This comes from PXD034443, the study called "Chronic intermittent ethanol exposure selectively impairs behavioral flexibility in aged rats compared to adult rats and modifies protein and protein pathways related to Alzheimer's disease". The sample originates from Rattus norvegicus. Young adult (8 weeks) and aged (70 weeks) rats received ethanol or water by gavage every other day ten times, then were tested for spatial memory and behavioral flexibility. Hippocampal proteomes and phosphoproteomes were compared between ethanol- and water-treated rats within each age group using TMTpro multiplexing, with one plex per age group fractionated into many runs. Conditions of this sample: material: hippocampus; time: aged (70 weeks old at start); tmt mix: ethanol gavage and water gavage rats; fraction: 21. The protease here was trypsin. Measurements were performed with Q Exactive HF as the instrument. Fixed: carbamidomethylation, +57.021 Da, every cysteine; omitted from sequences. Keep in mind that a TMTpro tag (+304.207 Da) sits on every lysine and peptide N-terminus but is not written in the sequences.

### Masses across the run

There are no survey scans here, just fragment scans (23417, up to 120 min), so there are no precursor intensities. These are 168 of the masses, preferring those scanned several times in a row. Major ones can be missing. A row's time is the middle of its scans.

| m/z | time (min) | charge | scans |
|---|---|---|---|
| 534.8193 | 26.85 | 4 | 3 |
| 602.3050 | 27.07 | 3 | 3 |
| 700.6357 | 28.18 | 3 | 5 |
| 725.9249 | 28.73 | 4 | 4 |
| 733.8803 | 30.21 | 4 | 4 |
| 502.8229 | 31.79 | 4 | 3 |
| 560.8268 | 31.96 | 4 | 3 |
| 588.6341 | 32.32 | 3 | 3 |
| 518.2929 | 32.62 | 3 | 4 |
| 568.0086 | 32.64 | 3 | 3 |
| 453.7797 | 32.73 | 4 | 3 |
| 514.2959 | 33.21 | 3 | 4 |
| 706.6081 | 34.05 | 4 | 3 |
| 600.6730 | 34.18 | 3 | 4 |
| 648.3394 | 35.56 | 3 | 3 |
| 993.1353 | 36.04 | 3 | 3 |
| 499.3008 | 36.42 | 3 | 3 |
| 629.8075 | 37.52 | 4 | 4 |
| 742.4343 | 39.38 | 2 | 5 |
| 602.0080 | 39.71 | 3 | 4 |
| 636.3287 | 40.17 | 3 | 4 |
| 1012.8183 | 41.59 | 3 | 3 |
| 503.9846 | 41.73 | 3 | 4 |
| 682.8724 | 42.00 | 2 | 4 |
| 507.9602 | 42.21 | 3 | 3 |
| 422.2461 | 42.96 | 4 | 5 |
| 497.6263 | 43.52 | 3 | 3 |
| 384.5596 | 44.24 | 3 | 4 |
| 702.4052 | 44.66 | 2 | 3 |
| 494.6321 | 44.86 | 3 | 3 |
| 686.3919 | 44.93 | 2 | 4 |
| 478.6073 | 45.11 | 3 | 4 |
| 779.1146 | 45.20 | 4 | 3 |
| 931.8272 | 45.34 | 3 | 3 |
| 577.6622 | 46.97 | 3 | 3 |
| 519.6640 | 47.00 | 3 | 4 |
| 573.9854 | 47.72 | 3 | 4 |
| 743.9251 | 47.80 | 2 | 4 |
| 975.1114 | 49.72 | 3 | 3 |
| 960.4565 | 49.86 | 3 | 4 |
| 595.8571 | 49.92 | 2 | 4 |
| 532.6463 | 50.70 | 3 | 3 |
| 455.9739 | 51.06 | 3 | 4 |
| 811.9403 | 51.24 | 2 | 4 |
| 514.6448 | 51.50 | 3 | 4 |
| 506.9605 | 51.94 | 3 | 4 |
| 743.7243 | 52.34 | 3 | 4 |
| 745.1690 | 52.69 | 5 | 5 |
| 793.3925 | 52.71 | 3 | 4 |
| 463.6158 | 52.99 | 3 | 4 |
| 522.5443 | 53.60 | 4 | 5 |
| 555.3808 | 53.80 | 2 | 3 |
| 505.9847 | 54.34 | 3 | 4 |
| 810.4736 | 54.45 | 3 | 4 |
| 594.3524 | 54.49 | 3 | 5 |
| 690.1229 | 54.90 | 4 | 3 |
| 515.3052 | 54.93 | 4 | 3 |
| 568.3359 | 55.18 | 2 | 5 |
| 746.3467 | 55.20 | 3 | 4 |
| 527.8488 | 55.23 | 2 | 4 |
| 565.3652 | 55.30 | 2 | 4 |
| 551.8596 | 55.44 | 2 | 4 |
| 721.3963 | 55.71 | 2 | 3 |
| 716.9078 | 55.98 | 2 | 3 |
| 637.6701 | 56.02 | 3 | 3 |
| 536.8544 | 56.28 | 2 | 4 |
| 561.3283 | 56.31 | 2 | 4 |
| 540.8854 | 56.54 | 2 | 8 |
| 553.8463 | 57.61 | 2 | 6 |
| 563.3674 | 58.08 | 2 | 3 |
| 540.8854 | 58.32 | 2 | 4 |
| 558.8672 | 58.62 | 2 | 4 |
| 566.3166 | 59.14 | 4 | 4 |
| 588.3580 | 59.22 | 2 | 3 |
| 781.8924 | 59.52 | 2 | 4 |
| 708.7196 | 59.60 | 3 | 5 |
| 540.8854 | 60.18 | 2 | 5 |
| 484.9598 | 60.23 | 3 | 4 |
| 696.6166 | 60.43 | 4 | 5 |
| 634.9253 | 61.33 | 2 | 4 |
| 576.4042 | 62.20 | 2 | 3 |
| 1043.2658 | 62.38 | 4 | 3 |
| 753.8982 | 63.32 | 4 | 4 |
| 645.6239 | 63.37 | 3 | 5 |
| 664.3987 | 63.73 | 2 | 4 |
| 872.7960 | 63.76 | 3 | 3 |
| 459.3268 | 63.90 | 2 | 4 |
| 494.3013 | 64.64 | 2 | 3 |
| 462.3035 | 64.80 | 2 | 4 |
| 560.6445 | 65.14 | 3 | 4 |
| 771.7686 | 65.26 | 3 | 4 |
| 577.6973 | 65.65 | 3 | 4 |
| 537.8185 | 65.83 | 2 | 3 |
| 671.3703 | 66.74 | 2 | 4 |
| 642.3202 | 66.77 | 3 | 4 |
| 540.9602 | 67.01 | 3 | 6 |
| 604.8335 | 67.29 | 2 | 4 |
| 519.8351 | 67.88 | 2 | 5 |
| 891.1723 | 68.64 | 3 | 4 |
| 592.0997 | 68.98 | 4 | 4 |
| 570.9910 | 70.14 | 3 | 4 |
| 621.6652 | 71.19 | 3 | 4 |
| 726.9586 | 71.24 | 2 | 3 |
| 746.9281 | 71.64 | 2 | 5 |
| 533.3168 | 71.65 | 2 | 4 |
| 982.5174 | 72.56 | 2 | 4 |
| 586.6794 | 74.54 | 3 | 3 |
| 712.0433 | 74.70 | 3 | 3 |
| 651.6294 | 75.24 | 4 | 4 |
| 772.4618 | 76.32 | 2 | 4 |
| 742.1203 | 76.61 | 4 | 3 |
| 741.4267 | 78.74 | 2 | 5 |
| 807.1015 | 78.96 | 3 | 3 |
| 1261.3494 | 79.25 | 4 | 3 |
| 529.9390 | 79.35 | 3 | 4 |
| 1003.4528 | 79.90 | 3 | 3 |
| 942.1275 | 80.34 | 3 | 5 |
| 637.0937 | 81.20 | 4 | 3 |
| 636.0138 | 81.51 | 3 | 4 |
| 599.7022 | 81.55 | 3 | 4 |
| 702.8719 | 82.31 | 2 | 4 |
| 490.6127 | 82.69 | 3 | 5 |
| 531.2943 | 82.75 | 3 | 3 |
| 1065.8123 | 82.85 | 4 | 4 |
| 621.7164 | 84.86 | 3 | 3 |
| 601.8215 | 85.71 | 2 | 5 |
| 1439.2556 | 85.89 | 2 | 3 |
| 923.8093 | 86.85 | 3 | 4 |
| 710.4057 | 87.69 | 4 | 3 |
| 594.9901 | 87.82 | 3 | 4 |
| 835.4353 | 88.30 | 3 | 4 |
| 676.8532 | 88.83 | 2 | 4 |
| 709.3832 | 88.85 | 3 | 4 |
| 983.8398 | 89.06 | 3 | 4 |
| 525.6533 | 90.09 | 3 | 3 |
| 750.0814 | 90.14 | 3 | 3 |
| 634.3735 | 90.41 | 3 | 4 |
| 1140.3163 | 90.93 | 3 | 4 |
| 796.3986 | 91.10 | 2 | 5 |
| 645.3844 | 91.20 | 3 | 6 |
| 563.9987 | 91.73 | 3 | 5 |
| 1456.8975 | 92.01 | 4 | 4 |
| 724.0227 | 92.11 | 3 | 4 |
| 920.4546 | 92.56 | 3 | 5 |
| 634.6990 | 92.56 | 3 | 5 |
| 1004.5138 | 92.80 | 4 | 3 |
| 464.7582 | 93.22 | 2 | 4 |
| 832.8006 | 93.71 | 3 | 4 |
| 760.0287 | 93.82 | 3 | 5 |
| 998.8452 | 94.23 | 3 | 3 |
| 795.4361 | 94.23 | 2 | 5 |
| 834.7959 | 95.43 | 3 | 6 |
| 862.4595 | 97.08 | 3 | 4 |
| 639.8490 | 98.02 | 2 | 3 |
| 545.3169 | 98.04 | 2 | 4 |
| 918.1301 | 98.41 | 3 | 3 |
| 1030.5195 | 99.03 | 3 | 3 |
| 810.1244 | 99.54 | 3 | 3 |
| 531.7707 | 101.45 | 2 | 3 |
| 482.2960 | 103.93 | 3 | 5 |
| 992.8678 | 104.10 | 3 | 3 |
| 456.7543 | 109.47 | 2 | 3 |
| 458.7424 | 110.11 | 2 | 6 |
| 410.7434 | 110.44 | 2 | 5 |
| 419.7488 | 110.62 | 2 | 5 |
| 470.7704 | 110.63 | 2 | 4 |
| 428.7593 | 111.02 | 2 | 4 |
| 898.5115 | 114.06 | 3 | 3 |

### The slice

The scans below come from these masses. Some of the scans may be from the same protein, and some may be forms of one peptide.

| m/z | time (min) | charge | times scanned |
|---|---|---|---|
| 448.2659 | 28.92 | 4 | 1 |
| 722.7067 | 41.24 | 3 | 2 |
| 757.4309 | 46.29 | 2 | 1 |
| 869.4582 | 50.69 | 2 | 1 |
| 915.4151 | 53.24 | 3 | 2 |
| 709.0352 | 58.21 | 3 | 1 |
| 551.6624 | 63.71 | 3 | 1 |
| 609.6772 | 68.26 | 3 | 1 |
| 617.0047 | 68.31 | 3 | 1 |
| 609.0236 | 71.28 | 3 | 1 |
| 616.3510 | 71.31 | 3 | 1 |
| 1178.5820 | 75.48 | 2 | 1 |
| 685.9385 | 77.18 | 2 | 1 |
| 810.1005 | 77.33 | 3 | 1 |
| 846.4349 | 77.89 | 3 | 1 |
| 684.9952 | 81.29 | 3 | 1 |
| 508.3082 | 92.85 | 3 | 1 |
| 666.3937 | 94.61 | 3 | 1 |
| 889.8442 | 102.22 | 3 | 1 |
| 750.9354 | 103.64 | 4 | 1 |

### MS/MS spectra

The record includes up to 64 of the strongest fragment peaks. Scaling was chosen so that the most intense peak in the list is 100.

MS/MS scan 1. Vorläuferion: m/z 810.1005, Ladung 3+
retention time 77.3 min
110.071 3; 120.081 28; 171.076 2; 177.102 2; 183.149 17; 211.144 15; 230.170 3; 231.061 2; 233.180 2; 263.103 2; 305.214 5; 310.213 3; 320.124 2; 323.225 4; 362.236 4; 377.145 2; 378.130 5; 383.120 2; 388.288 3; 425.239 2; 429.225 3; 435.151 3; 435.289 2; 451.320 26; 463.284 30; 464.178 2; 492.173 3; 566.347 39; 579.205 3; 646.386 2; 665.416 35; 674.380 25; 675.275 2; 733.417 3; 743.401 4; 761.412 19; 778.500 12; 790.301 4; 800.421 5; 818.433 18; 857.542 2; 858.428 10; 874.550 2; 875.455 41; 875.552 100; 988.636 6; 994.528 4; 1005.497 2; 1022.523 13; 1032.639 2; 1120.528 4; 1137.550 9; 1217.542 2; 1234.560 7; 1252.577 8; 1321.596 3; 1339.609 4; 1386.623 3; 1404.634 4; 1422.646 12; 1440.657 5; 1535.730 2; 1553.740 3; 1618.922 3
Fragment matches:
| m/z | ion |
|---|---|
| 120.081 | immonium F |
| 183.149 | LP-CO internal |
| 211.144 | LP internal |
| 231.061 | DD internal |
| 263.103 | FD internal |
| 305.214 | whole tag |
| 310.213 | PLV internal |
| 320.124 | GFD internal |
| 362.236 | b1 |
| 377.145 | GGFD internal |
| 378.130 | FDD internal |
| 425.239 | PLVD internal |
| 435.151 | GFDD internal |
| 435.289 | a2 |
| 451.320 | y1 |
| 463.284 | b2 |
| 566.347 | y2 |
| 646.386 | a4 |
| 665.416 | y3 |
| 674.380 | b4 |
| 733.417 | a5 |
| 743.401 | b5-H2O |
| 761.412 | b5 |
| 778.500 | y4 |
| 800.421 | b6-H2O |
| 818.433 | b6 |
| 857.542 | y5-H2O |
| 858.428 | b7-NH3 |
| 875.455 | b7 |
| 875.552 | y5 |
| 988.636 | y6 |
| 994.528 | a8 |
| 1005.497 | b8-NH3 |
| 1022.523 | b8 |
| 1120.528 | b9-NH3 |
| 1137.550 | b9 |
| 1234.560 | b10-H2O |
| 1252.577 | b10 |
| 1321.596 | b11-H2O |
| 1339.609 | b11 |
| 1422.646 | b12-H2O |
| 1440.657 | b12 |
| 1535.730 | b13-H2O |
| 1553.740 | b13 |
Putative peptide: GTPNSGGFDDSTLPLVDK (confidence 99%)

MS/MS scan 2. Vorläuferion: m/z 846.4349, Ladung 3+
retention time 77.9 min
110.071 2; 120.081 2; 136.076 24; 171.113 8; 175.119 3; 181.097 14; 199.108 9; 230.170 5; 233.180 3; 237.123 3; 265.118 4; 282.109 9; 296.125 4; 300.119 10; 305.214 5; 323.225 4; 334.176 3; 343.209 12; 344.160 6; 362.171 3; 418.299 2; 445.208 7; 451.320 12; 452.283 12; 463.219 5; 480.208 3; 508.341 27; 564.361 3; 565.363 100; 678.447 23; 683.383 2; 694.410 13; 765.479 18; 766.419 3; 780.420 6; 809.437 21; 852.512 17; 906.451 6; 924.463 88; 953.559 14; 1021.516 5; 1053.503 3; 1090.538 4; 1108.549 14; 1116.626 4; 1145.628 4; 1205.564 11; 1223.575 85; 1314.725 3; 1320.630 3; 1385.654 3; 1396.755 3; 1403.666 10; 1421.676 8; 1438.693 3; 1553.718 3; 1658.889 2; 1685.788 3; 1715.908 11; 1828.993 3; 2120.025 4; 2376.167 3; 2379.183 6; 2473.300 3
Fragment matches:
| m/z | ion |
|---|---|
| 120.081 | immonium F |
| 136.076 | immonium Y |
| 171.113 | LG internal |
| 181.097 | PT-H2O internal |
| 199.108 | PT internal |
| 237.123 | TY-CO internal |
| 265.118 | TY internal |
| 282.109 | DPS-H2O internal |
| 300.119 | DPS internal |
| 305.214 | whole tag |
| 344.160 | PTY-H2O internal |
| 362.171 | PTY internal |
| 451.320 | y1 |
| 452.283 | b1 |
| 463.219 | PTYT internal |
| 508.341 | y2 |
| 565.363 | b2 |
| 678.447 | y4 |
| 694.410 | b3 |
| 765.479 | y5 |
| 809.437 | b4 |
| 852.512 | y6 |
| 906.451 | b5-H2O |
| 924.463 | b5 |
| 953.559 | y7 |
| 1021.516 | b6 |
| 1090.538 | b7-H2O |
| 1108.549 | b7 |
| 1116.626 | y8 |
| 1205.564 | b8-H2O |
| 1223.575 | b8 |
| 1314.725 | y10 |
| 1320.630 | b9 |
| 1403.666 | b10-H2O |
| 1421.676 | b10 |
| 1685.788 | b12 |
Putative peptide: FLEDDPSDPTYTSSLGGK (confidence 99%)

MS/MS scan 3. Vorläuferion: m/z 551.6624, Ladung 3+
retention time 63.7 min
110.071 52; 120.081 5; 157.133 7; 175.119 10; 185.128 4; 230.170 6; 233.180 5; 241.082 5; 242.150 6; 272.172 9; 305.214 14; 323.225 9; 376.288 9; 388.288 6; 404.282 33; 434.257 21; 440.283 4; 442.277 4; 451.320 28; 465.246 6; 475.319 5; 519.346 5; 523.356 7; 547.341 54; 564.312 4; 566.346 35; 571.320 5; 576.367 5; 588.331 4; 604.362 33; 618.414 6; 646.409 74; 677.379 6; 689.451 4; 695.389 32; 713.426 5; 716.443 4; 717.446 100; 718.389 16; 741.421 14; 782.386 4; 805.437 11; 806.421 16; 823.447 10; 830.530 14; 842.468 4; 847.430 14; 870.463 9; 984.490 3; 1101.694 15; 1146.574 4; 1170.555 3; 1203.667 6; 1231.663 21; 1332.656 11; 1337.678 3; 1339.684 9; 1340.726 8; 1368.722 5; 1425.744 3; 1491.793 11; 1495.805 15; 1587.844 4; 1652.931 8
Fragment matches:
| m/z | ion |
|---|---|
| 157.133 | AL-CO internal |
| 185.128 | AL internal |
| 242.150 | LQ internal |
| 305.214 | whole tag |
| 434.257 | b1 |
| 451.320 | y1 |
| 519.346 | a2 |
| 547.341 | b2 |
| 566.346 | y2 |
| 618.414 | a3 |
| 646.409 | b3 |
| 677.379 | y3-H2O |
| 689.451 | a4 |
| 695.389 | y3 |
| 717.446 | b4 |
| 805.437 | y4-H2O |
| 806.421 | y4-NH3 |
| 823.447 | y4 |
| 830.530 | b5 |
Putative peptide: ELVALQEDK (confidence 99%)
Likely interfering peptide: LGEHEFEALM[+15.9949]R [z=3] - y1 175.119, b2 475.319, b3 604.362, b4 741.421, y6 782.386, b5 870.463, b7 1146.574

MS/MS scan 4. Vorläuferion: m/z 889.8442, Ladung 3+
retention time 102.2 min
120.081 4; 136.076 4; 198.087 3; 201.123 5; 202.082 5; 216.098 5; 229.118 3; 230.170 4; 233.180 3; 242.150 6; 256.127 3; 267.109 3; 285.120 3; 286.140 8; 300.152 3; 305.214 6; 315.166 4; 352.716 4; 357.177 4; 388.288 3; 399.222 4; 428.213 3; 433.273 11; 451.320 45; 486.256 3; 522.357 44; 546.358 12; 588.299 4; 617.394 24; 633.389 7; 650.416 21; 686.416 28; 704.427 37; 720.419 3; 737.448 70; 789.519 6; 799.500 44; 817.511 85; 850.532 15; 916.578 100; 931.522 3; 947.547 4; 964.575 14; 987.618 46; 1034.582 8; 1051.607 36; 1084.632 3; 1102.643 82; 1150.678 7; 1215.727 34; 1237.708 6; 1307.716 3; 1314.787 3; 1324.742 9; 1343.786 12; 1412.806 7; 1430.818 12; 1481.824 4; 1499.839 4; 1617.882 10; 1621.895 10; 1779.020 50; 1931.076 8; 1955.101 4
Fragment matches:
| m/z | ion |
|---|---|
| 198.087 | QS-H2O internal |
| 201.123 | SL internal |
| 202.082 | SN internal |
| 216.098 | QS internal |
| 229.118 | DL internal |
| 242.150 | LQ internal |
| 286.140 | VAD internal |
| 305.214 | whole tag |
| 315.166 | SNL internal |
| 357.177 | DLQ internal |
| 399.222 | LVAD internal |
| 428.213 | ADLQ internal |
| 433.273 | b1 |
| 451.320 | y1 |
| 522.357 | y2 |
| 546.358 | b2 |
| 617.394 | b3 |
| 633.389 | y3-NH3 |
| 650.416 | y3 |
| 686.416 | b4-H2O |
| 704.427 | b4 |
| 720.419 | y4-NH3 |
| 737.448 | y4 |
| 789.519 | a5 |
| 799.500 | b5-H2O |
| 817.511 | b5 |
| 850.532 | y5 |
| 916.578 | b6 |
| 947.547 | y6-NH3 |
| 964.575 | y6 |
| 987.618 | b7 |
| 1034.582 | y7-NH3 |
| 1051.607 | y7 |
| 1084.632 | b8-H2O |
| 1102.643 | b8 |
| 1150.678 | y8 |
| 1215.727 | b9 |
| 1237.708 | y9 |
| 1307.716 | y10-NH3 |
| 1324.742 | y10 |
| 1343.786 | b10 |
| 1412.806 | b11-H2O |
| 1430.818 | b11 |
| 1499.839 | b12-H2O |
| 1931.076 | b16 |
Putative peptide: QLASLVADLQSSVSNLSQAK (confidence 99%)

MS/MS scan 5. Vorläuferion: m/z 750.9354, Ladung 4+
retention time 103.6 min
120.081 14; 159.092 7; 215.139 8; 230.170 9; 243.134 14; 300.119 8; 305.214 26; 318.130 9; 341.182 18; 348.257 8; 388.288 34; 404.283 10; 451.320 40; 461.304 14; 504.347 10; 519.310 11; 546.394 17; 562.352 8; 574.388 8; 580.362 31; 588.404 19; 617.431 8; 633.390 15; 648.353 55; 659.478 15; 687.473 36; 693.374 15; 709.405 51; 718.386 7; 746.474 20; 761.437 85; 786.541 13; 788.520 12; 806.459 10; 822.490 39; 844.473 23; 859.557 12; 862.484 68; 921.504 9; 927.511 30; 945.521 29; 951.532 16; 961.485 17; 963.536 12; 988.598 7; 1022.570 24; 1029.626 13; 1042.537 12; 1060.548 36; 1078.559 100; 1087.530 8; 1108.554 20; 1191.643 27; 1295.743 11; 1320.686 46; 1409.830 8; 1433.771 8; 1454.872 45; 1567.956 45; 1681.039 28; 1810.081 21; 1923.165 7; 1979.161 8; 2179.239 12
Fragment matches:
| m/z | ion |
|---|---|
| 215.139 | LT internal |
| 243.134 | EL internal |
| 300.119 | TTD-H2O internal |
| 305.214 | whole tag |
| 318.130 | TTD internal |
| 404.283 | b1 |
| 451.320 | y1 |
| 504.347 | KA internal |
| 519.310 | b2 |
| 546.394 | LK internal |
| 562.352 | y2-H2O |
| 580.362 | y2 |
| 617.431 | LKA internal |
| 633.390 | KAE internal |
| 648.353 | b3 |
| 659.478 | ILK internal |
| 709.405 | y3 |
| 746.474 | LKAE internal |
| 761.437 | b4 |
| 788.520 | EILK internal |
| 822.490 | y4 |
| 844.473 | b5-H2O |
| 862.484 | b5 |
| 945.521 | b6-H2O |
| 951.532 | y5 |
| 963.536 | b6 |
| 1022.570 | y6 |
| 1060.548 | b7-H2O |
| 1078.559 | b7 |
| 1191.643 | b8 |
| 1320.686 | b9 |
| 1433.771 | b10 |
| 1454.872 | y7 |
| 1567.956 | y8 |
| 1681.039 | y9 |
| 1810.081 | y10 |
| 1923.165 | y11 |
| 1979.161 | b12 |
| 2179.239 | b14 |
Putative peptide: VDELTTDLEILKAEIEEK (confidence 99%)

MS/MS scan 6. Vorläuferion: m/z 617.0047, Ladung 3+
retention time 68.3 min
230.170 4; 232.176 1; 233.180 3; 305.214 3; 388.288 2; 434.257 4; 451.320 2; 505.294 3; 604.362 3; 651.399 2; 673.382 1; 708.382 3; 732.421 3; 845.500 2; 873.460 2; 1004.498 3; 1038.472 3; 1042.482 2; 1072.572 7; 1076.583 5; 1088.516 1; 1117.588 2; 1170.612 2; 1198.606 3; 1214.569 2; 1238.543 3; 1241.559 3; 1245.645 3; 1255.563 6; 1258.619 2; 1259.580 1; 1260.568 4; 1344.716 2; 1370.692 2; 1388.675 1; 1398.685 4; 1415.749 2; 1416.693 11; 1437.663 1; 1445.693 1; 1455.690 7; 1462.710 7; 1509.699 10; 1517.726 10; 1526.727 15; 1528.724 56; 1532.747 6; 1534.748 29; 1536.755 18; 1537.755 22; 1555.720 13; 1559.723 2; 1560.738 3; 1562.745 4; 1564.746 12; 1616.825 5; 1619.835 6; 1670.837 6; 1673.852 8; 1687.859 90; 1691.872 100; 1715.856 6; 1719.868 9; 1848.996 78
Fragment matches:
| m/z | ion |
|---|---|
| 305.214 | whole tag |
| 434.257 | b1 |
| 451.320 | y1 |
| 505.294 | b2 |
| 604.362 | b3 |
| 651.399 | y3 |
| 708.382 | y10(2+) |
| 732.421 | b4 |
| 845.500 | b5 |
| 873.460 | y5 |
| 1004.498 | y6 |
| 1117.588 | y7 |
| 1170.612 | a8 |
| 1198.606 | b8 |
| 1245.645 | y8 |
| 1344.716 | y9 |
| 1370.692 | a10 |
| 1398.685 | b10 |
| 1415.749 | y10 |
| 1848.996 | p |
Putative peptide: EAVQLMAEAEK with a sodium ion in place of a proton (+21.982 Da); the site is not settled (confidence 40%) or something else (confidence 60%)

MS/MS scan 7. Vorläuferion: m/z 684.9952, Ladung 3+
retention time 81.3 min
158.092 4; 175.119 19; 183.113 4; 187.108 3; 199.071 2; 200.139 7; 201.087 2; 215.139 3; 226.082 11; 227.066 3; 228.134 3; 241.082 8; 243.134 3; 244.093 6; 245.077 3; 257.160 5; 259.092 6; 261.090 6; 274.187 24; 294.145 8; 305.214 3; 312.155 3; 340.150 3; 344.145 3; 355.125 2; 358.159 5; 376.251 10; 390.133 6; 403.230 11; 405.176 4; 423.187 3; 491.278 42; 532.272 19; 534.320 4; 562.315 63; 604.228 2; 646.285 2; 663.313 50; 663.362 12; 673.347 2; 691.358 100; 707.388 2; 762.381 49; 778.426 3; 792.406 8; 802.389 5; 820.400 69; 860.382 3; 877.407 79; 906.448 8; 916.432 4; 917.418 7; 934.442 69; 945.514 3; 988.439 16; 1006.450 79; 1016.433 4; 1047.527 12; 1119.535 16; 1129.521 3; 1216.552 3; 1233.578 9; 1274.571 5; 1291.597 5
Fragment matches:
| m/z | ion |
|---|---|
| 158.092 | y1-NH3 |
| 175.119 | y1 |
| 200.139 | NL-CO internal |
| 201.087 | AE internal |
| 215.139 | LE-CO internal |
| 226.082 | EN-H2O internal |
| 227.066 | ED-H2O internal |
| 228.134 | NL internal |
| 241.082 | EE-H2O internal |
| 243.134 | LE internal |
| 244.093 | EN internal |
| 245.077 | ED internal |
| 257.160 | y2-NH3 |
| 259.092 | EE internal |
| 261.090 | ME internal |
| 274.187 | y2 |
| 305.214 | whole tag |
| 340.150 | LED-H2O internal |
| 344.145 | EDV internal |
| 358.159 | LED internal |
| 376.251 | b1 |
| 390.133 | MEE internal |
| 403.230 | y3 |
| 491.278 | b2 |
| 532.272 | y4 |
| 534.320 | a3 |
| 562.315 | b3 |
| 646.285 | y5-NH3 |
| 663.313 | y5 |
| 663.362 | a4 |
| 673.347 | b4-H2O |
| 691.358 | b4 |
| 762.381 | y6 |
| 792.406 | a5 |
| 802.389 | b5-H2O |
| 820.400 | b5 |
| 860.382 | y7-NH3 |
| 877.407 | y7 |
| 906.448 | a6 |
| 916.432 | b6-H2O |
| 917.418 | b6-NH3 |
| 934.442 | b6 |
| 988.439 | y8-H2O |
| 1006.450 | y8 |
| 1047.527 | b7 |
| 1119.535 | y9 |
| 1216.552 | y10-NH3 |
| 1233.578 | y10 |
| 1274.571 | b9-NH3 |
| 1291.597 | b9 |
Putative peptide: ADAEENLEDVMEEVR (confidence 99%)

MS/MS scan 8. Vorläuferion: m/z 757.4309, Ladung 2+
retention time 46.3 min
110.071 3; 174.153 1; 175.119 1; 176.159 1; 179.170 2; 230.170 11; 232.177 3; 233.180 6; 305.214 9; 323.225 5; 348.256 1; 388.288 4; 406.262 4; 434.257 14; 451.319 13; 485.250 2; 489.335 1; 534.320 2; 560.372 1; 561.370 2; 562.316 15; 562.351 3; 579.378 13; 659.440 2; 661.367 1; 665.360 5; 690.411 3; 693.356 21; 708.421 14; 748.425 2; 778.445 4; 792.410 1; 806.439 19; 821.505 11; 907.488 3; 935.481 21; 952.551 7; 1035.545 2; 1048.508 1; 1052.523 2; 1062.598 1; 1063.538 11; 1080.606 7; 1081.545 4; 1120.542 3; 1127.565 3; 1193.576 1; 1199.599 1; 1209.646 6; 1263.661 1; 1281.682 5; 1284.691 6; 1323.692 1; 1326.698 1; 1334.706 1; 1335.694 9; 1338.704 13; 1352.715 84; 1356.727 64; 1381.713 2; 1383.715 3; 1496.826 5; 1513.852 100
Fragment matches:
| m/z | ion |
|---|---|
| 305.214 | whole tag |
| 406.262 | a1 |
| 434.257 | b1 |
| 451.319 | y1 |
| 534.320 | a2 |
| 561.370 | y2-H2O |
| 562.316 | b2 |
| 562.351 | y2-NH3 |
| 579.378 | y2 |
| 665.360 | a3 |
| 690.411 | y3-H2O |
| 693.356 | b3 |
| 708.421 | y3 |
| 748.425 | p-H2O(2+) |
| 778.445 | a4 |
| 806.439 | b4 |
| 821.505 | y4 |
| 907.488 | a5 |
| 935.481 | b5 |
| 952.551 | y5 |
| 1035.545 | a6 |
| 1062.598 | y6-H2O |
| 1063.538 | b6 |
| 1080.606 | y6 |
| 1513.852 | p |
Putative peptide: EQMLEQK (confidence 99%)

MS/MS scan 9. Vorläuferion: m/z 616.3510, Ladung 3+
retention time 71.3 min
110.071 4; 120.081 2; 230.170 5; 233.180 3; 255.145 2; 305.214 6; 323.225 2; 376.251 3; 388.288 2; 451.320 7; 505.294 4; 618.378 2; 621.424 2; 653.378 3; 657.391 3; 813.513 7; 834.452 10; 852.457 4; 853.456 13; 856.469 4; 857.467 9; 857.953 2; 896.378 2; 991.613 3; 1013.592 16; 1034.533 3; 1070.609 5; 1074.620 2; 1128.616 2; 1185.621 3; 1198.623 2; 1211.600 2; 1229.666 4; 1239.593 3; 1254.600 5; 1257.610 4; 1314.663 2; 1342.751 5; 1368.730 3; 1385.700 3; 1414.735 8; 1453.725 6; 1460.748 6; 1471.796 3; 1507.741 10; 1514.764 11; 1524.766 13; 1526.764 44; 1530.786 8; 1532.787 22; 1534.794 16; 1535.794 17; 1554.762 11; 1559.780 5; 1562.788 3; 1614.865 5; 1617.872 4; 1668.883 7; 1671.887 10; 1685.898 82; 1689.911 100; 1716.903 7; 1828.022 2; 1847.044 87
Fragment matches: nothing assigned
Putative peptide: none found

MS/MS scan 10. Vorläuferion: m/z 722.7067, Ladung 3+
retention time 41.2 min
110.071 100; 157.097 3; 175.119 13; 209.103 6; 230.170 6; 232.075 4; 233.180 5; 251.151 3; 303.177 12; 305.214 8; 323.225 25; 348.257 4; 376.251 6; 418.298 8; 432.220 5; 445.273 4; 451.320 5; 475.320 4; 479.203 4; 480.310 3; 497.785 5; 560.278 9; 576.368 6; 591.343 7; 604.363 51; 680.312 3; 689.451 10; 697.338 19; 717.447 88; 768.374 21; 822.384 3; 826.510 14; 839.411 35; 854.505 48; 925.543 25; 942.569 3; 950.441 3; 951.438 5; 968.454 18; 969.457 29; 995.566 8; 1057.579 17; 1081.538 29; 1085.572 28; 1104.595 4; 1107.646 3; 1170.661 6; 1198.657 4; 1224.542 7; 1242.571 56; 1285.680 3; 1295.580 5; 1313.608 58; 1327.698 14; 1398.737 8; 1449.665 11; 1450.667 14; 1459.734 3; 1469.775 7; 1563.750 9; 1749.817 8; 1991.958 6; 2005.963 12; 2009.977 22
Fragment matches:
| m/z | ion |
|---|---|
| 110.071 | immonium H |
| 175.119 | y1 |
| 209.103 | HA internal |
| 232.075 | AC internal |
| 251.151 | LH internal |
| 303.177 | y2 |
| 305.214 | whole tag |
| 418.298 | b1 |
| 432.220 | y3 |
| 475.320 | b2 |
| 560.278 | y4 |
| 576.368 | a3 |
| 604.363 | b3 |
| 680.312 | y5-NH3 |
| 689.451 | a4 |
| 697.338 | y5 |
| 717.447 | b4 |
| 768.374 | y6 |
| 822.384 | y7-NH3 |
| 826.510 | a5 |
| 839.411 | y7 |
| 854.505 | b5 |
| 925.543 | b6 |
| 950.441 | y8-H2O |
| 968.454 | y8 |
| 1057.579 | a7 |
| 1081.538 | y9 |
| 1085.572 | b7 |
| 1170.661 | a8 |
| 1198.657 | b8 |
| 1224.542 | y10-NH3 |
| 1295.580 | y11-NH3 |
| 1327.698 | b9 |
| 1398.737 | b10 |
| 1449.665 | y12 |
| 1450.667 | y12 isotope |
| 1469.775 | b11 |
Putative peptide: IGELHACIEAAHQEQR (confidence 99%)

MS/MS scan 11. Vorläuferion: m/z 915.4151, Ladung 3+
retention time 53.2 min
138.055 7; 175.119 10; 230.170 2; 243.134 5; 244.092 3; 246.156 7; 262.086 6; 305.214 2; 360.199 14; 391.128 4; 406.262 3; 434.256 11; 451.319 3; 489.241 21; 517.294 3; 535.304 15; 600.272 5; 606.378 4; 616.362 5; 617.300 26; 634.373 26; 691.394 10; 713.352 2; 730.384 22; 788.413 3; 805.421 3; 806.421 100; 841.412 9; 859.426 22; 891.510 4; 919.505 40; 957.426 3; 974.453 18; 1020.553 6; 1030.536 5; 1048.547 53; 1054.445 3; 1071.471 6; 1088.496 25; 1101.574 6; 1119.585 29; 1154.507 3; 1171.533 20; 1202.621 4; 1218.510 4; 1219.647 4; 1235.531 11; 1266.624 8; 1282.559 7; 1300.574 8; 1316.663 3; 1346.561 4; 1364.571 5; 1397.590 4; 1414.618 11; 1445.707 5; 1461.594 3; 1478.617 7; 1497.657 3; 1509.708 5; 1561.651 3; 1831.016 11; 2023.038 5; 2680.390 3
Fragment matches:
| m/z | ion |
|---|---|
| 175.119 | y1 |
| 243.134 | LE internal |
| 244.092 | NE internal |
| 246.156 | y2 |
| 262.086 | M[+15.9949]N internal |
| 305.214 | whole tag |
| 360.199 | y3 |
| 391.128 | M[+15.9949]NE internal |
| 406.262 | a1 |
| 434.256 | b1 |
| 489.241 | y4 |
| 517.294 | b2-H2O |
| 535.304 | b2 |
| 600.272 | y5-NH3 |
| 606.378 | a3 |
| 616.362 | b3-H2O |
| 617.300 | y5 |
| 634.373 | b3 |
| 691.394 | b4 |
| 713.352 | y6-NH3 |
| 730.384 | y6 |
| 788.413 | b5-H2O |
| 806.421 | b5 |
| 841.412 | y7-H2O |
| 859.426 | y7 |
| 891.510 | a6 |
| 919.505 | b6 |
| 957.426 | y8-NH3 |
| 974.453 | y8 |
| 1020.553 | a7 |
| 1030.536 | b7-H2O |
| 1048.547 | b7 |
| 1071.471 | y9-NH3 |
| 1088.496 | y9 |
| 1101.574 | b8-H2O |
| 1119.585 | b8 |
| 1171.533 | y10-CH4SO |
| 1202.621 | b9-CH4SO |
| 1218.510 | y10-NH3 |
| 1235.531 | y10 |
| 1266.624 | b9 |
| 1300.574 | y11-CH4SO |
| 1316.663 | b10-CH4SO |
| 1346.561 | y11-H2O |
| 1364.571 | y11 |
| 1414.618 | y12-CH4SO |
| 1445.707 | b11-CH4SO |
| 1461.594 | y12-NH3 |
| 1478.617 | y12 |
| 1509.708 | b11 |
| 1561.651 | y13-CH4SO |
Putative peptide: ETVGDLEAM[+15.9949]NEM[+15.9949]NDELQENAR (confidence 99%)

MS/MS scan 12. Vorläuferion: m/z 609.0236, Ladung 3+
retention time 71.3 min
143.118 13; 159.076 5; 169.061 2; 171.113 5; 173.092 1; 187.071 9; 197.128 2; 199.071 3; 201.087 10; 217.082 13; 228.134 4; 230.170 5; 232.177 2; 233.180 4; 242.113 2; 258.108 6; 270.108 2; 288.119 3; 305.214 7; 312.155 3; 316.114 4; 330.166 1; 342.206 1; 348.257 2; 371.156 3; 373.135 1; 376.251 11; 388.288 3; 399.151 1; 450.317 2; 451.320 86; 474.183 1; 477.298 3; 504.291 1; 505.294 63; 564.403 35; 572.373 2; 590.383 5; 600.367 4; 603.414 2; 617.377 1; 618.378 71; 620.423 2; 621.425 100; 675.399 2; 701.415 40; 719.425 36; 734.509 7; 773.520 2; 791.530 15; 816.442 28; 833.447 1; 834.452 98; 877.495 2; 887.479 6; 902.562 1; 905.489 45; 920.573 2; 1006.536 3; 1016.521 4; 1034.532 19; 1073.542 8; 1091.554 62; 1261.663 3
Fragment matches:
| m/z | ion |
|---|---|
| 143.118 | GL-CO internal |
| 159.076 | DA-CO internal |
| 171.113 | GL internal |
| 173.092 | AE-CO internal |
| 187.071 | DA internal |
| 199.071 | TD-H2O internal |
| 201.087 | AE internal |
| 217.082 | TD internal |
| 228.134 | GLG internal |
| 258.108 | AEG internal |
| 270.108 | TDA-H2O internal |
| 288.119 | TDA internal |
| 305.214 | whole tag |
| 312.155 | ITD-H2O internal |
| 316.114 | DAE internal |
| 330.166 | ITD internal |
| 348.257 | a1 |
| 373.135 | DAEG internal |
| 376.251 | b1 |
| 451.320 | y1 |
| 477.298 | a2 |
| 505.294 | b2 |
| 564.403 | y2 |
| 590.383 | a3 |
| 600.367 | b3-H2O |
| 603.414 | y3-H2O |
| 618.378 | b3 |
| 621.425 | y3 |
| 701.415 | b4-H2O |
| 719.425 | b4 |
| 734.509 | y4 |
| 791.530 | y5 |
| 816.442 | b5-H2O |
| 834.452 | b5 |
| 877.495 | a6 |
| 887.479 | b6-H2O |
| 902.562 | y6-H2O |
| 905.489 | b6 |
| 920.573 | y6 |
| 1006.536 | a7 |
| 1016.521 | b7-H2O |
| 1034.532 | b7 |
| 1073.542 | b8-H2O |
| 1091.554 | b8 |
| 1261.663 | b10 |
Putative peptide: AEITDAEGLGLK (confidence 99%)

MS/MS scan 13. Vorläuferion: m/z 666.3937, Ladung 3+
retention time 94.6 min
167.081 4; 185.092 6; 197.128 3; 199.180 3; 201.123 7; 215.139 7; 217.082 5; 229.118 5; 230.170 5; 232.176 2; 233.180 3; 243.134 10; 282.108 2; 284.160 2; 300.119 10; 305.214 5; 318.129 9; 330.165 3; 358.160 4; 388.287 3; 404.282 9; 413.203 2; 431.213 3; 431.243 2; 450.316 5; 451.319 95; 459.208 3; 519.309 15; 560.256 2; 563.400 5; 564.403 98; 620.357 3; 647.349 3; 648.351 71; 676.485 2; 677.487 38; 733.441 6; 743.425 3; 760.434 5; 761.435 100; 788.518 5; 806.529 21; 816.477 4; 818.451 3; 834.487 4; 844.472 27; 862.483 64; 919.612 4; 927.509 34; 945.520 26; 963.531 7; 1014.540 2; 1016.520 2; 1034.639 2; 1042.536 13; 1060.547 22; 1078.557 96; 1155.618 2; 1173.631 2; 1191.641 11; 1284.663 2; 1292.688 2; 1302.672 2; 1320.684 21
Relative to scan 5, the neutral mass is about 1003.55 Da lighter. Shared peaks include that scan's b3, b4, b5, b6, b7, b8, b9 and y1. Shifted by that mass: scan 5's y8 to 564.403 (y2 here), y9 to 677.487 (y3 here), y10 to 806.529 (y4 here), y11 to 919.612 (y5 here).
Fragment matches:
| m/z | ion |
|---|---|
| 197.128 | LT-H2O internal |
| 201.123 | DL-CO internal |
| 215.139 | LT internal |
| 217.082 | TD internal |
| 229.118 | DL internal |
| 243.134 | EL internal |
| 300.119 | TTD-H2O internal |
| 305.214 | whole tag |
| 318.129 | TTD internal |
| 330.165 | TDL internal |
| 358.160 | DEL internal |
| 404.282 | b1 |
| 431.213 | LTTD internal |
| 451.319 | y1 |
| 459.208 | DELT internal |
| 519.309 | b2 |
| 564.403 | y2 |
| 620.357 | a3 |
| 648.351 | b3 |
| 677.487 | y3 |
| 733.441 | a4 |
| 743.425 | b4-H2O |
| 761.435 | b4 |
| 788.518 | y4-H2O |
| 806.529 | y4 |
| 834.487 | a5 |
| 844.472 | b5-H2O |
| 862.483 | b5 |
| 919.612 | y5 |
| 945.520 | b6-H2O |
| 963.531 | b6 |
| 1034.639 | y6 |
| 1060.547 | b7-H2O |
| 1078.557 | b7 |
| 1173.631 | b8-H2O |
| 1191.641 | b8 |
| 1292.688 | a9 |
| 1302.672 | b9-H2O |
| 1320.684 | b9 |
Putative peptide: VDELTTDLEILK (confidence 99%)

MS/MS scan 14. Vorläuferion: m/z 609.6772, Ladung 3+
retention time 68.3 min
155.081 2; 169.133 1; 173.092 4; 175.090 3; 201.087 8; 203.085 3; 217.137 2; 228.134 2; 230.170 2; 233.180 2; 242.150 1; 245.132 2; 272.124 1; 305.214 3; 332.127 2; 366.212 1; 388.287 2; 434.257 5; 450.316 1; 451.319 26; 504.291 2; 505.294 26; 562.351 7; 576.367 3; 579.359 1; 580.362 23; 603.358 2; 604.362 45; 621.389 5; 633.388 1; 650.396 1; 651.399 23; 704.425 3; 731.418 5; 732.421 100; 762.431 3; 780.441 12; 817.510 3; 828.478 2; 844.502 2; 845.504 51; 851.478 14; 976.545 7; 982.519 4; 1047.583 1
Fragment matches:
| m/z | ion |
|---|---|
| 173.092 | AE-CO internal |
| 175.090 | MA-CO internal |
| 201.087 | AE internal |
| 203.085 | MA internal |
| 217.137 | LM-CO internal |
| 228.134 | VQ internal |
| 242.150 | QL internal |
| 245.132 | LM internal |
| 272.124 | AEA internal |
| 305.214 | whole tag |
| 332.127 | MAE internal |
| 434.257 | b1 |
| 451.319 | y1 |
| 505.294 | b2 |
| 562.351 | y2-H2O |
| 576.367 | a3 |
| 580.362 | y2 |
| 604.362 | b3 |
| 633.388 | y3-H2O |
| 651.399 | y3 |
| 704.425 | a4 |
| 732.421 | b4 |
| 762.431 | y4-H2O |
| 780.441 | y4 |
| 817.510 | a5 |
| 828.478 | b5-NH3 |
| 845.504 | b5 |
| 851.478 | y5 |
| 976.545 | b6 |
| 982.519 | y6 |
| 1047.583 | b7 |
Putative peptide: EAVQLMAEAEK (confidence 99%)

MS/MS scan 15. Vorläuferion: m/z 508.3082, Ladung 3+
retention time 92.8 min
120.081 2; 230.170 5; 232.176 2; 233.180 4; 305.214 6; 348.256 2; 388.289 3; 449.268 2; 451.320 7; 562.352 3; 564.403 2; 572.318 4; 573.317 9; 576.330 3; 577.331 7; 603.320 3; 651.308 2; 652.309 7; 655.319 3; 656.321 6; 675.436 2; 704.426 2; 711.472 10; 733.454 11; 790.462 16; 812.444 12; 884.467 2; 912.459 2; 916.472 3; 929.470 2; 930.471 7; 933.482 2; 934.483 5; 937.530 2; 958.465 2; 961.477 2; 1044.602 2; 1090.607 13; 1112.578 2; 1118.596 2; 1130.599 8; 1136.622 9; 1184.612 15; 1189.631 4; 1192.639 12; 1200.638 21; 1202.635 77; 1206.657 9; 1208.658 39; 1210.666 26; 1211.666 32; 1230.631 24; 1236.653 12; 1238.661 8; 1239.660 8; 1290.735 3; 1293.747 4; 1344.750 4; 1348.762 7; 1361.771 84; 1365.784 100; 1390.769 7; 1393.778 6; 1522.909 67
Fragment matches:
| m/z | ion |
|---|---|
| 120.081 | immonium F |
| 305.214 | whole tag |
| 449.268 | b2 |
| 451.320 | y1 |
| 562.352 | b3 |
| 564.403 | y2 |
| 675.436 | b4 |
| 711.472 | y3 |
| 812.444 | b5 |
| 1522.909 | p |
Putative peptide: GSLLDFLK + a sodium ion in place of a proton (+21.982 Da) (site open) (confidence 40%) or something else (confidence 60%)

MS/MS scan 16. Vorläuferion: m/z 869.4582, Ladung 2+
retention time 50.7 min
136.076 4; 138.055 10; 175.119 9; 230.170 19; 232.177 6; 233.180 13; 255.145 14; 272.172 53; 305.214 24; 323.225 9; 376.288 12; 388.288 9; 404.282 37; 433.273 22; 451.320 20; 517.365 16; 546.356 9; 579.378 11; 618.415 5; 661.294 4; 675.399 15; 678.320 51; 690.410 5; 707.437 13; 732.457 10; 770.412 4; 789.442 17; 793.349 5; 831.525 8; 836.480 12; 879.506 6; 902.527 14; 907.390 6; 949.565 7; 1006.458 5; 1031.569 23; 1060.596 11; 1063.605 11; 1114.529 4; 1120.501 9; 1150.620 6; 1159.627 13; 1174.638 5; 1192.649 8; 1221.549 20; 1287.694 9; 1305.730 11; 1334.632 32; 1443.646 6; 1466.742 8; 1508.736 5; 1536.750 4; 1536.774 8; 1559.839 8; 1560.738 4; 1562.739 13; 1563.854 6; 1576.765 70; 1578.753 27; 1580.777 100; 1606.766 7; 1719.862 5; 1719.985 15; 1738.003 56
Fragment matches:
| m/z | ion |
|---|---|
| 136.076 | immonium Y |
| 175.119 | y1 |
| 255.145 | y2-NH3 |
| 272.172 | y2 |
| 305.214 | whole tag |
| 376.288 | a1 |
| 404.282 | b1 |
| 517.365 | b2 |
| 618.415 | b3 |
| 661.294 | y5-NH3 |
| 678.320 | y5 |
| 732.457 | b4 |
| 793.349 | y6 |
| 831.525 | b5 |
| 907.390 | y7 |
| 1006.458 | y8 |
| 1060.596 | b7 |
| 1120.501 | y9 |
| 1174.638 | b8 |
| 1221.549 | y10 |
| 1334.632 | y11 |
| 1466.742 | b10 |
Putative peptide: VITNVNDNYEPR (confidence 99%)
Likely interfering peptide: QLENLEQQK [z=2] - y1 451.320, b2 546.356, y2 579.378, b3 675.399, y3 707.437, b4 789.442, y4 836.480, b5 902.527, y5 949.565, b6 1031.569, y6 1063.605, b7 1159.627, y7 1192.649, y8 1305.730

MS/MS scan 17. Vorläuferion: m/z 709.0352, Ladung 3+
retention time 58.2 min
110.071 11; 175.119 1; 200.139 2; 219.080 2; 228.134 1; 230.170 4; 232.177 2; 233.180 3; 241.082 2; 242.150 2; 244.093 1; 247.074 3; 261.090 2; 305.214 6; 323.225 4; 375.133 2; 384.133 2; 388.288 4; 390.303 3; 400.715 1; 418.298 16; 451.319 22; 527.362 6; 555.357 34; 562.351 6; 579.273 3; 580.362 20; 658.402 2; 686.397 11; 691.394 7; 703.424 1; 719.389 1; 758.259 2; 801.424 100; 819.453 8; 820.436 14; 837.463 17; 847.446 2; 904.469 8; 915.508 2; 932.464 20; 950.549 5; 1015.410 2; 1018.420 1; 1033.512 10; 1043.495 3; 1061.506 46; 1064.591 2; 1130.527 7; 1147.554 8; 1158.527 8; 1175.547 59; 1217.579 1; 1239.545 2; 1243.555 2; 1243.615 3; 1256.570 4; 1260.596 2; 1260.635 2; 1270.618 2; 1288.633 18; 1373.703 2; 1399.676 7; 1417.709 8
Fragment matches:
| m/z | ion |
|---|---|
| 110.071 | immonium H |
| 200.139 | NL-CO internal |
| 219.080 | MD-CO internal |
| 228.134 | NL internal |
| 242.150 | LQ internal |
| 244.093 | EN internal |
| 247.074 | MD internal |
| 261.090 | ME internal |
| 305.214 | whole tag |
| 375.133 | MEN internal |
| 384.133 | HMD internal |
| 390.303 | a1 |
| 418.298 | b1 |
| 451.319 | y1 |
| 527.362 | a2 |
| 555.357 | b2 |
| 562.351 | y2-H2O |
| 579.273 | b7-H2O(2+) |
| 580.362 | y2 |
| 658.402 | a3 |
| 686.397 | b3 |
| 691.394 | y3-H2O |
| 801.424 | b4 |
| 819.453 | y4-H2O |
| 820.436 | y4-NH3 |
| 837.463 | y4 |
| 904.469 | a5 |
| 932.464 | b5 |
| 950.549 | y5 |
| 1033.512 | a6 |
| 1043.495 | b6-H2O |
| 1061.506 | b6 |
| 1064.591 | y6 |
| 1147.554 | a7 |
| 1158.527 | b7-NH3 |
| 1175.547 | b7 |
| 1260.635 | a8 |
| 1270.618 | b8-H2O |
| 1288.633 | b8 |
| 1399.676 | b9-NH3 |
Putative peptide: LHMDMENLQEEK (confidence 99%)

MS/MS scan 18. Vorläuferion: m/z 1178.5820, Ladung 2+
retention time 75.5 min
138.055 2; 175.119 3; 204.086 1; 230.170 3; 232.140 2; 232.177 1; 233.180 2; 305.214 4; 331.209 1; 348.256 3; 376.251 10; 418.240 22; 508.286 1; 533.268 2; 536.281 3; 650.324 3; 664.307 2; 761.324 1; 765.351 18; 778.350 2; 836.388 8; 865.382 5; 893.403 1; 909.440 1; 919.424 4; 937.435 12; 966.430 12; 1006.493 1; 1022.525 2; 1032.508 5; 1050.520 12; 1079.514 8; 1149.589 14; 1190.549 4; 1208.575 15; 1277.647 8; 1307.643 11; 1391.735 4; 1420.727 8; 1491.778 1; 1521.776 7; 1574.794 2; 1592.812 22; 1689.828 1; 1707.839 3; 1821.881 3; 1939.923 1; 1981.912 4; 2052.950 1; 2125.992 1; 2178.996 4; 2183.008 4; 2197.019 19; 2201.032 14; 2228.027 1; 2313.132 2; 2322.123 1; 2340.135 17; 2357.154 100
Fragment matches:
| m/z | ion |
|---|---|
| 175.119 | y1 |
| 232.140 | y2 |
| 305.214 | whole tag |
| 331.209 | y3 |
| 348.256 | a1 |
| 376.251 | b1 |
| 418.240 | y4 |
| 508.286 | a2 |
| 533.268 | y5 |
| 536.281 | b2 |
| 650.324 | b3 |
| 664.307 | y6 |
| 761.324 | y7-NH3 |
| 765.351 | b4 |
| 778.350 | y7 |
| 836.388 | b5 |
| 865.382 | y8 |
| 909.440 | a6 |
| 919.424 | b6-H2O |
| 937.435 | b6 |
| 966.430 | y9 |
| 1022.525 | a7 |
| 1032.508 | b7-H2O |
| 1050.520 | b7 |
| 1079.514 | y10 |
| 1149.589 | b8 |
| 1190.549 | y11-NH3 |
| 1277.647 | b9 |
| 1491.778 | b11 |
| 1574.794 | y15-NH3 |
Putative peptide: ACNDATLVQITSNMDSVGR (confidence 99%)

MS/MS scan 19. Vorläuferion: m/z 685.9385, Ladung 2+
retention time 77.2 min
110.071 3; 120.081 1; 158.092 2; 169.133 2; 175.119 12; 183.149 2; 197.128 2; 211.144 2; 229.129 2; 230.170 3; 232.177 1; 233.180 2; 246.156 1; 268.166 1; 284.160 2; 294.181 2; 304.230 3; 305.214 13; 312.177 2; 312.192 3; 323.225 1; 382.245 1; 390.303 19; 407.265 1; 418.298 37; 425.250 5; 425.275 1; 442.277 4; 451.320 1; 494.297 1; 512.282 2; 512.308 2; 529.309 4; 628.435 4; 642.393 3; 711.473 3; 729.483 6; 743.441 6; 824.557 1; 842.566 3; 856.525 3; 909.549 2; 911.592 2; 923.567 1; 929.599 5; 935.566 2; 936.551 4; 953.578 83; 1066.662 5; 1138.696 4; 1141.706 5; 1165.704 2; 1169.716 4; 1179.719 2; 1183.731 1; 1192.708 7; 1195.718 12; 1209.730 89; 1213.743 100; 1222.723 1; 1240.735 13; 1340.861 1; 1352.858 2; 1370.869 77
Fragment matches:
| m/z | ion |
|---|---|
| 158.092 | y1-NH3 |
| 175.119 | y1 |
| 229.129 | y2-NH3 |
| 246.156 | y2 |
| 268.166 | PVA internal |
| 284.160 | SPV internal |
| 294.181 | PLT-H2O internal |
| 305.214 | whole tag |
| 312.192 | PLT internal |
| 390.303 | a1 |
| 418.298 | b1 |
| 425.250 | y4-NH3 |
| 425.275 | PLTI internal |
| 442.277 | y4 |
| 512.282 | y5-NH3 |
| 512.308 | PLTIS internal |
| 529.309 | y5 |
| 628.435 | b3 |
| 642.393 | y6 |
| 711.473 | b4-H2O |
| 729.483 | b4 |
| 743.441 | y7 |
| 824.557 | b5-H2O |
| 842.566 | b5 |
| 856.525 | y8 |
| 911.592 | b6-H2O |
| 929.599 | b6 |
| 935.566 | y9-H2O |
| 936.551 | y9-NH3 |
| 953.578 | y9 |
| 1370.869 | p |
Putative peptide: LPLTISPVAR (confidence 99%)

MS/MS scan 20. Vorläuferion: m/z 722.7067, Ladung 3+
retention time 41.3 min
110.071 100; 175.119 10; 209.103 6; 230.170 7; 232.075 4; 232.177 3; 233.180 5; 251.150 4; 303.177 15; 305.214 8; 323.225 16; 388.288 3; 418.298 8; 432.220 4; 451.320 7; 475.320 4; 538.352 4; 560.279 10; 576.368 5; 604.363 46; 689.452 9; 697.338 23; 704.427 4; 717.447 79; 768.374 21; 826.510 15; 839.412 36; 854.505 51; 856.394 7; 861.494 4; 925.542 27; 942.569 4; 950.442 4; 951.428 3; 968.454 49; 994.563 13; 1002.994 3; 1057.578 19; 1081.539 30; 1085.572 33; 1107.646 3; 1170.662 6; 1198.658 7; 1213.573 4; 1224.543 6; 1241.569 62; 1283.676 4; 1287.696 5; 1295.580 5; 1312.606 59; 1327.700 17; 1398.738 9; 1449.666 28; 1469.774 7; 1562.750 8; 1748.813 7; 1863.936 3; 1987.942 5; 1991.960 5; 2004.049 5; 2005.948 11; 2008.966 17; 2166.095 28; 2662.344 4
The same precursor as scan 10 and at about the same time. The peaks in common include that scan's y3, y4, y5, y6, y7, y8, y9 and y12.
Fragment matches:
| m/z | ion |
|---|---|
| 110.071 | immonium H |
| 175.119 | y1 |
| 209.103 | HA internal |
| 232.075 | AC internal |
| 251.150 | LH internal |
| 303.177 | y2 |
| 305.214 | whole tag |
| 418.298 | b1 |
| 432.220 | y3 |
| 475.320 | b2 |
| 560.279 | y4 |
| 576.368 | a3 |
| 604.363 | b3 |
| 689.452 | a4 |
| 697.338 | y5 |
| 717.447 | b4 |
| 768.374 | y6 |
| 826.510 | a5 |
| 839.412 | y7 |
| 854.505 | b5 |
| 925.542 | b6 |
| 950.442 | y8-H2O |
| 951.428 | y8-NH3 |
| 968.454 | y8 |
| 1057.578 | a7 |
| 1081.539 | y9 |
| 1085.572 | b7 |
| 1170.662 | a8 |
| 1198.658 | b8 |
| 1224.543 | y10-NH3 |
| 1241.569 | y10 |
| 1295.580 | y11-NH3 |
| 1312.606 | y11 |
| 1327.700 | b9 |
| 1398.738 | b10 |
| 1449.666 | y12 |
| 1469.774 | b11 |
| 1562.750 | y13 |
| 1748.813 | y15 |
| 1863.936 | b14 |
| 2166.095 | p |
Putative peptide: IGELHACIEAAHQEQR (confidence 99%)

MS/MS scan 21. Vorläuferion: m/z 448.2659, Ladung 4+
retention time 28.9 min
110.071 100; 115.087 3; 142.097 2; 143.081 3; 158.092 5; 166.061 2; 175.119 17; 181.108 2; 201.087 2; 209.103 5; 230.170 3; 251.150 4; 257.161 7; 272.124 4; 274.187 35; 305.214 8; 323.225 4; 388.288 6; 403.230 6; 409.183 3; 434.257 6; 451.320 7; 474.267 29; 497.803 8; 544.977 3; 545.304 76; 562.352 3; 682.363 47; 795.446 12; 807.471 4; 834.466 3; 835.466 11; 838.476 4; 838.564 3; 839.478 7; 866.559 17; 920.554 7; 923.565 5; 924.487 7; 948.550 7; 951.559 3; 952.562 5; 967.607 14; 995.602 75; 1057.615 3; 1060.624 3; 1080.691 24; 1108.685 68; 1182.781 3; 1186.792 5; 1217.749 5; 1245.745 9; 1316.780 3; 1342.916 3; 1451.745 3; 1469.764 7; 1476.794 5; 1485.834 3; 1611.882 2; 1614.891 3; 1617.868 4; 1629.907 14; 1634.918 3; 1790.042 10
Fragment matches:
| m/z | ion |
|---|---|
| 110.071 | immonium H |
| 115.087 | AA-CO internal |
| 143.081 | AA internal |
| 158.092 | y1-NH3 |
| 175.119 | y1 |
| 181.108 | HA-CO internal |
| 201.087 | AE internal |
| 209.103 | HA internal |
| 251.150 | LH internal |
| 257.161 | y2-NH3 |
| 272.124 | AAE internal |
| 274.187 | y2 |
| 305.214 | whole tag |
| 403.230 | y3 |
| 409.183 | HAAE internal |
| 434.257 | b1 |
| 474.267 | y4 |
| 545.304 | y5 |
| 562.352 | KE internal |
| 682.363 | y6 |
| 795.446 | y7 |
| 838.564 | a2 |
| 866.559 | b2 |
| 924.487 | y8 |
| 967.607 | a3 |
| 995.602 | b3 |
| 1080.691 | a4 |
| 1108.685 | b4 |
| 1217.749 | a5 |
| 1245.745 | b5 |
| 1316.780 | b6 |
| 1790.042 | p |
Putative peptide: EKELHAAEVR (confidence 99%)

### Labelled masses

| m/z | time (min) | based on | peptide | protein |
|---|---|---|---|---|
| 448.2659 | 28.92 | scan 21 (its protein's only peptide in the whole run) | EKELHAAEVR | Stmn3 (rests on one peptide) |
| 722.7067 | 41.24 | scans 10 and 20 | IGELHACIEAAHQEQR | Numa1 |
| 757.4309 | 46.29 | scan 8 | EQMLEQK | Slmap |
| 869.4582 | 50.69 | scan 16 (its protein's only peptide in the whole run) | VITNVNDNYEPR | C1qb (rests on one peptide) |
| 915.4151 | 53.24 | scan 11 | ETVGDLEAM[+15.9949]NEM[+15.9949]NDELQENAR | Dctn1 |
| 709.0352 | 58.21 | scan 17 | LHMDMENLQEEK | Slmap |
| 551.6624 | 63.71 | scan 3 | ELVALQEDK | Slmap |
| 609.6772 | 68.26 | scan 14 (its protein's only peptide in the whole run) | EAVQLMAEAEK | Napb (rests on one peptide) |
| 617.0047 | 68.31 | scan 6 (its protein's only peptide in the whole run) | EAVQLMAEAEK with a sodium ion in place of a proton (+21.982 Da); the site is not settled (only a guess) | Napb, if the peptide is right (rests on one peptide) |
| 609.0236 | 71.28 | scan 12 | AEITDAEGLGLK | Dctn1 |
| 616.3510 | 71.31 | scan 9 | unlabelled | - |
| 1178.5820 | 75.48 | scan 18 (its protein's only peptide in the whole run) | ACNDATLVQITSNMDSVGR | Gnb4 (rests on one peptide) |
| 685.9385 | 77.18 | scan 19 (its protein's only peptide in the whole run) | LPLTISPVAR | Ttll12 (rests on one peptide) |
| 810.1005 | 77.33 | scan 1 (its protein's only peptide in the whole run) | GTPNSGGFDDSTLPLVDK | RCG36779 (A6JSG8) (rests on one peptide) |
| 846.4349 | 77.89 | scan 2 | FLEDDPSDPTYTSSLGGK | Ephb3 |
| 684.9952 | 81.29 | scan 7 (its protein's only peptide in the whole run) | ADAEENLEDVMEEVR | Lmbrd2 (rests on one peptide) |
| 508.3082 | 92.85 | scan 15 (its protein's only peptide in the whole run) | GSLLDFLK + a sodium ion in place of a proton (+21.982 Da) (site open) (only a guess) | Src (or a close relative), if the peptide is right (rests on one peptide) |
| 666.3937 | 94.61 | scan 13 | VDELTTDLEILK | Dctn1 |
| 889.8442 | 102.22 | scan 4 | QLASLVADLQSSVSNLSQAK | Numa1 |
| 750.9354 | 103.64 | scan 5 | VDELTTDLEILKAEIEEK | Dctn1 |

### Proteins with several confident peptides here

- Scans 3, 8 and 17: 3 peptides of Sarcolemmal membrane-associated protein (Slmap, P0C219). These scans cover residues 181-187, 241-249 and 583-594 of its 858 residues.
- Scans 4, 10 and 20: 2 peptides of Nuclear mitotic apparatus protein 1 (Numa1, F1LW91). These scans cover residues 461-480 and 646-661 of its 2106 residues.
- Scans 5, 11, 12 and 13: 4 peptides of Dynactin subunit 1 (Dctn1, P28023). These scans cover residues 331-348, 458-478 and 932-943 of its 1280 residues.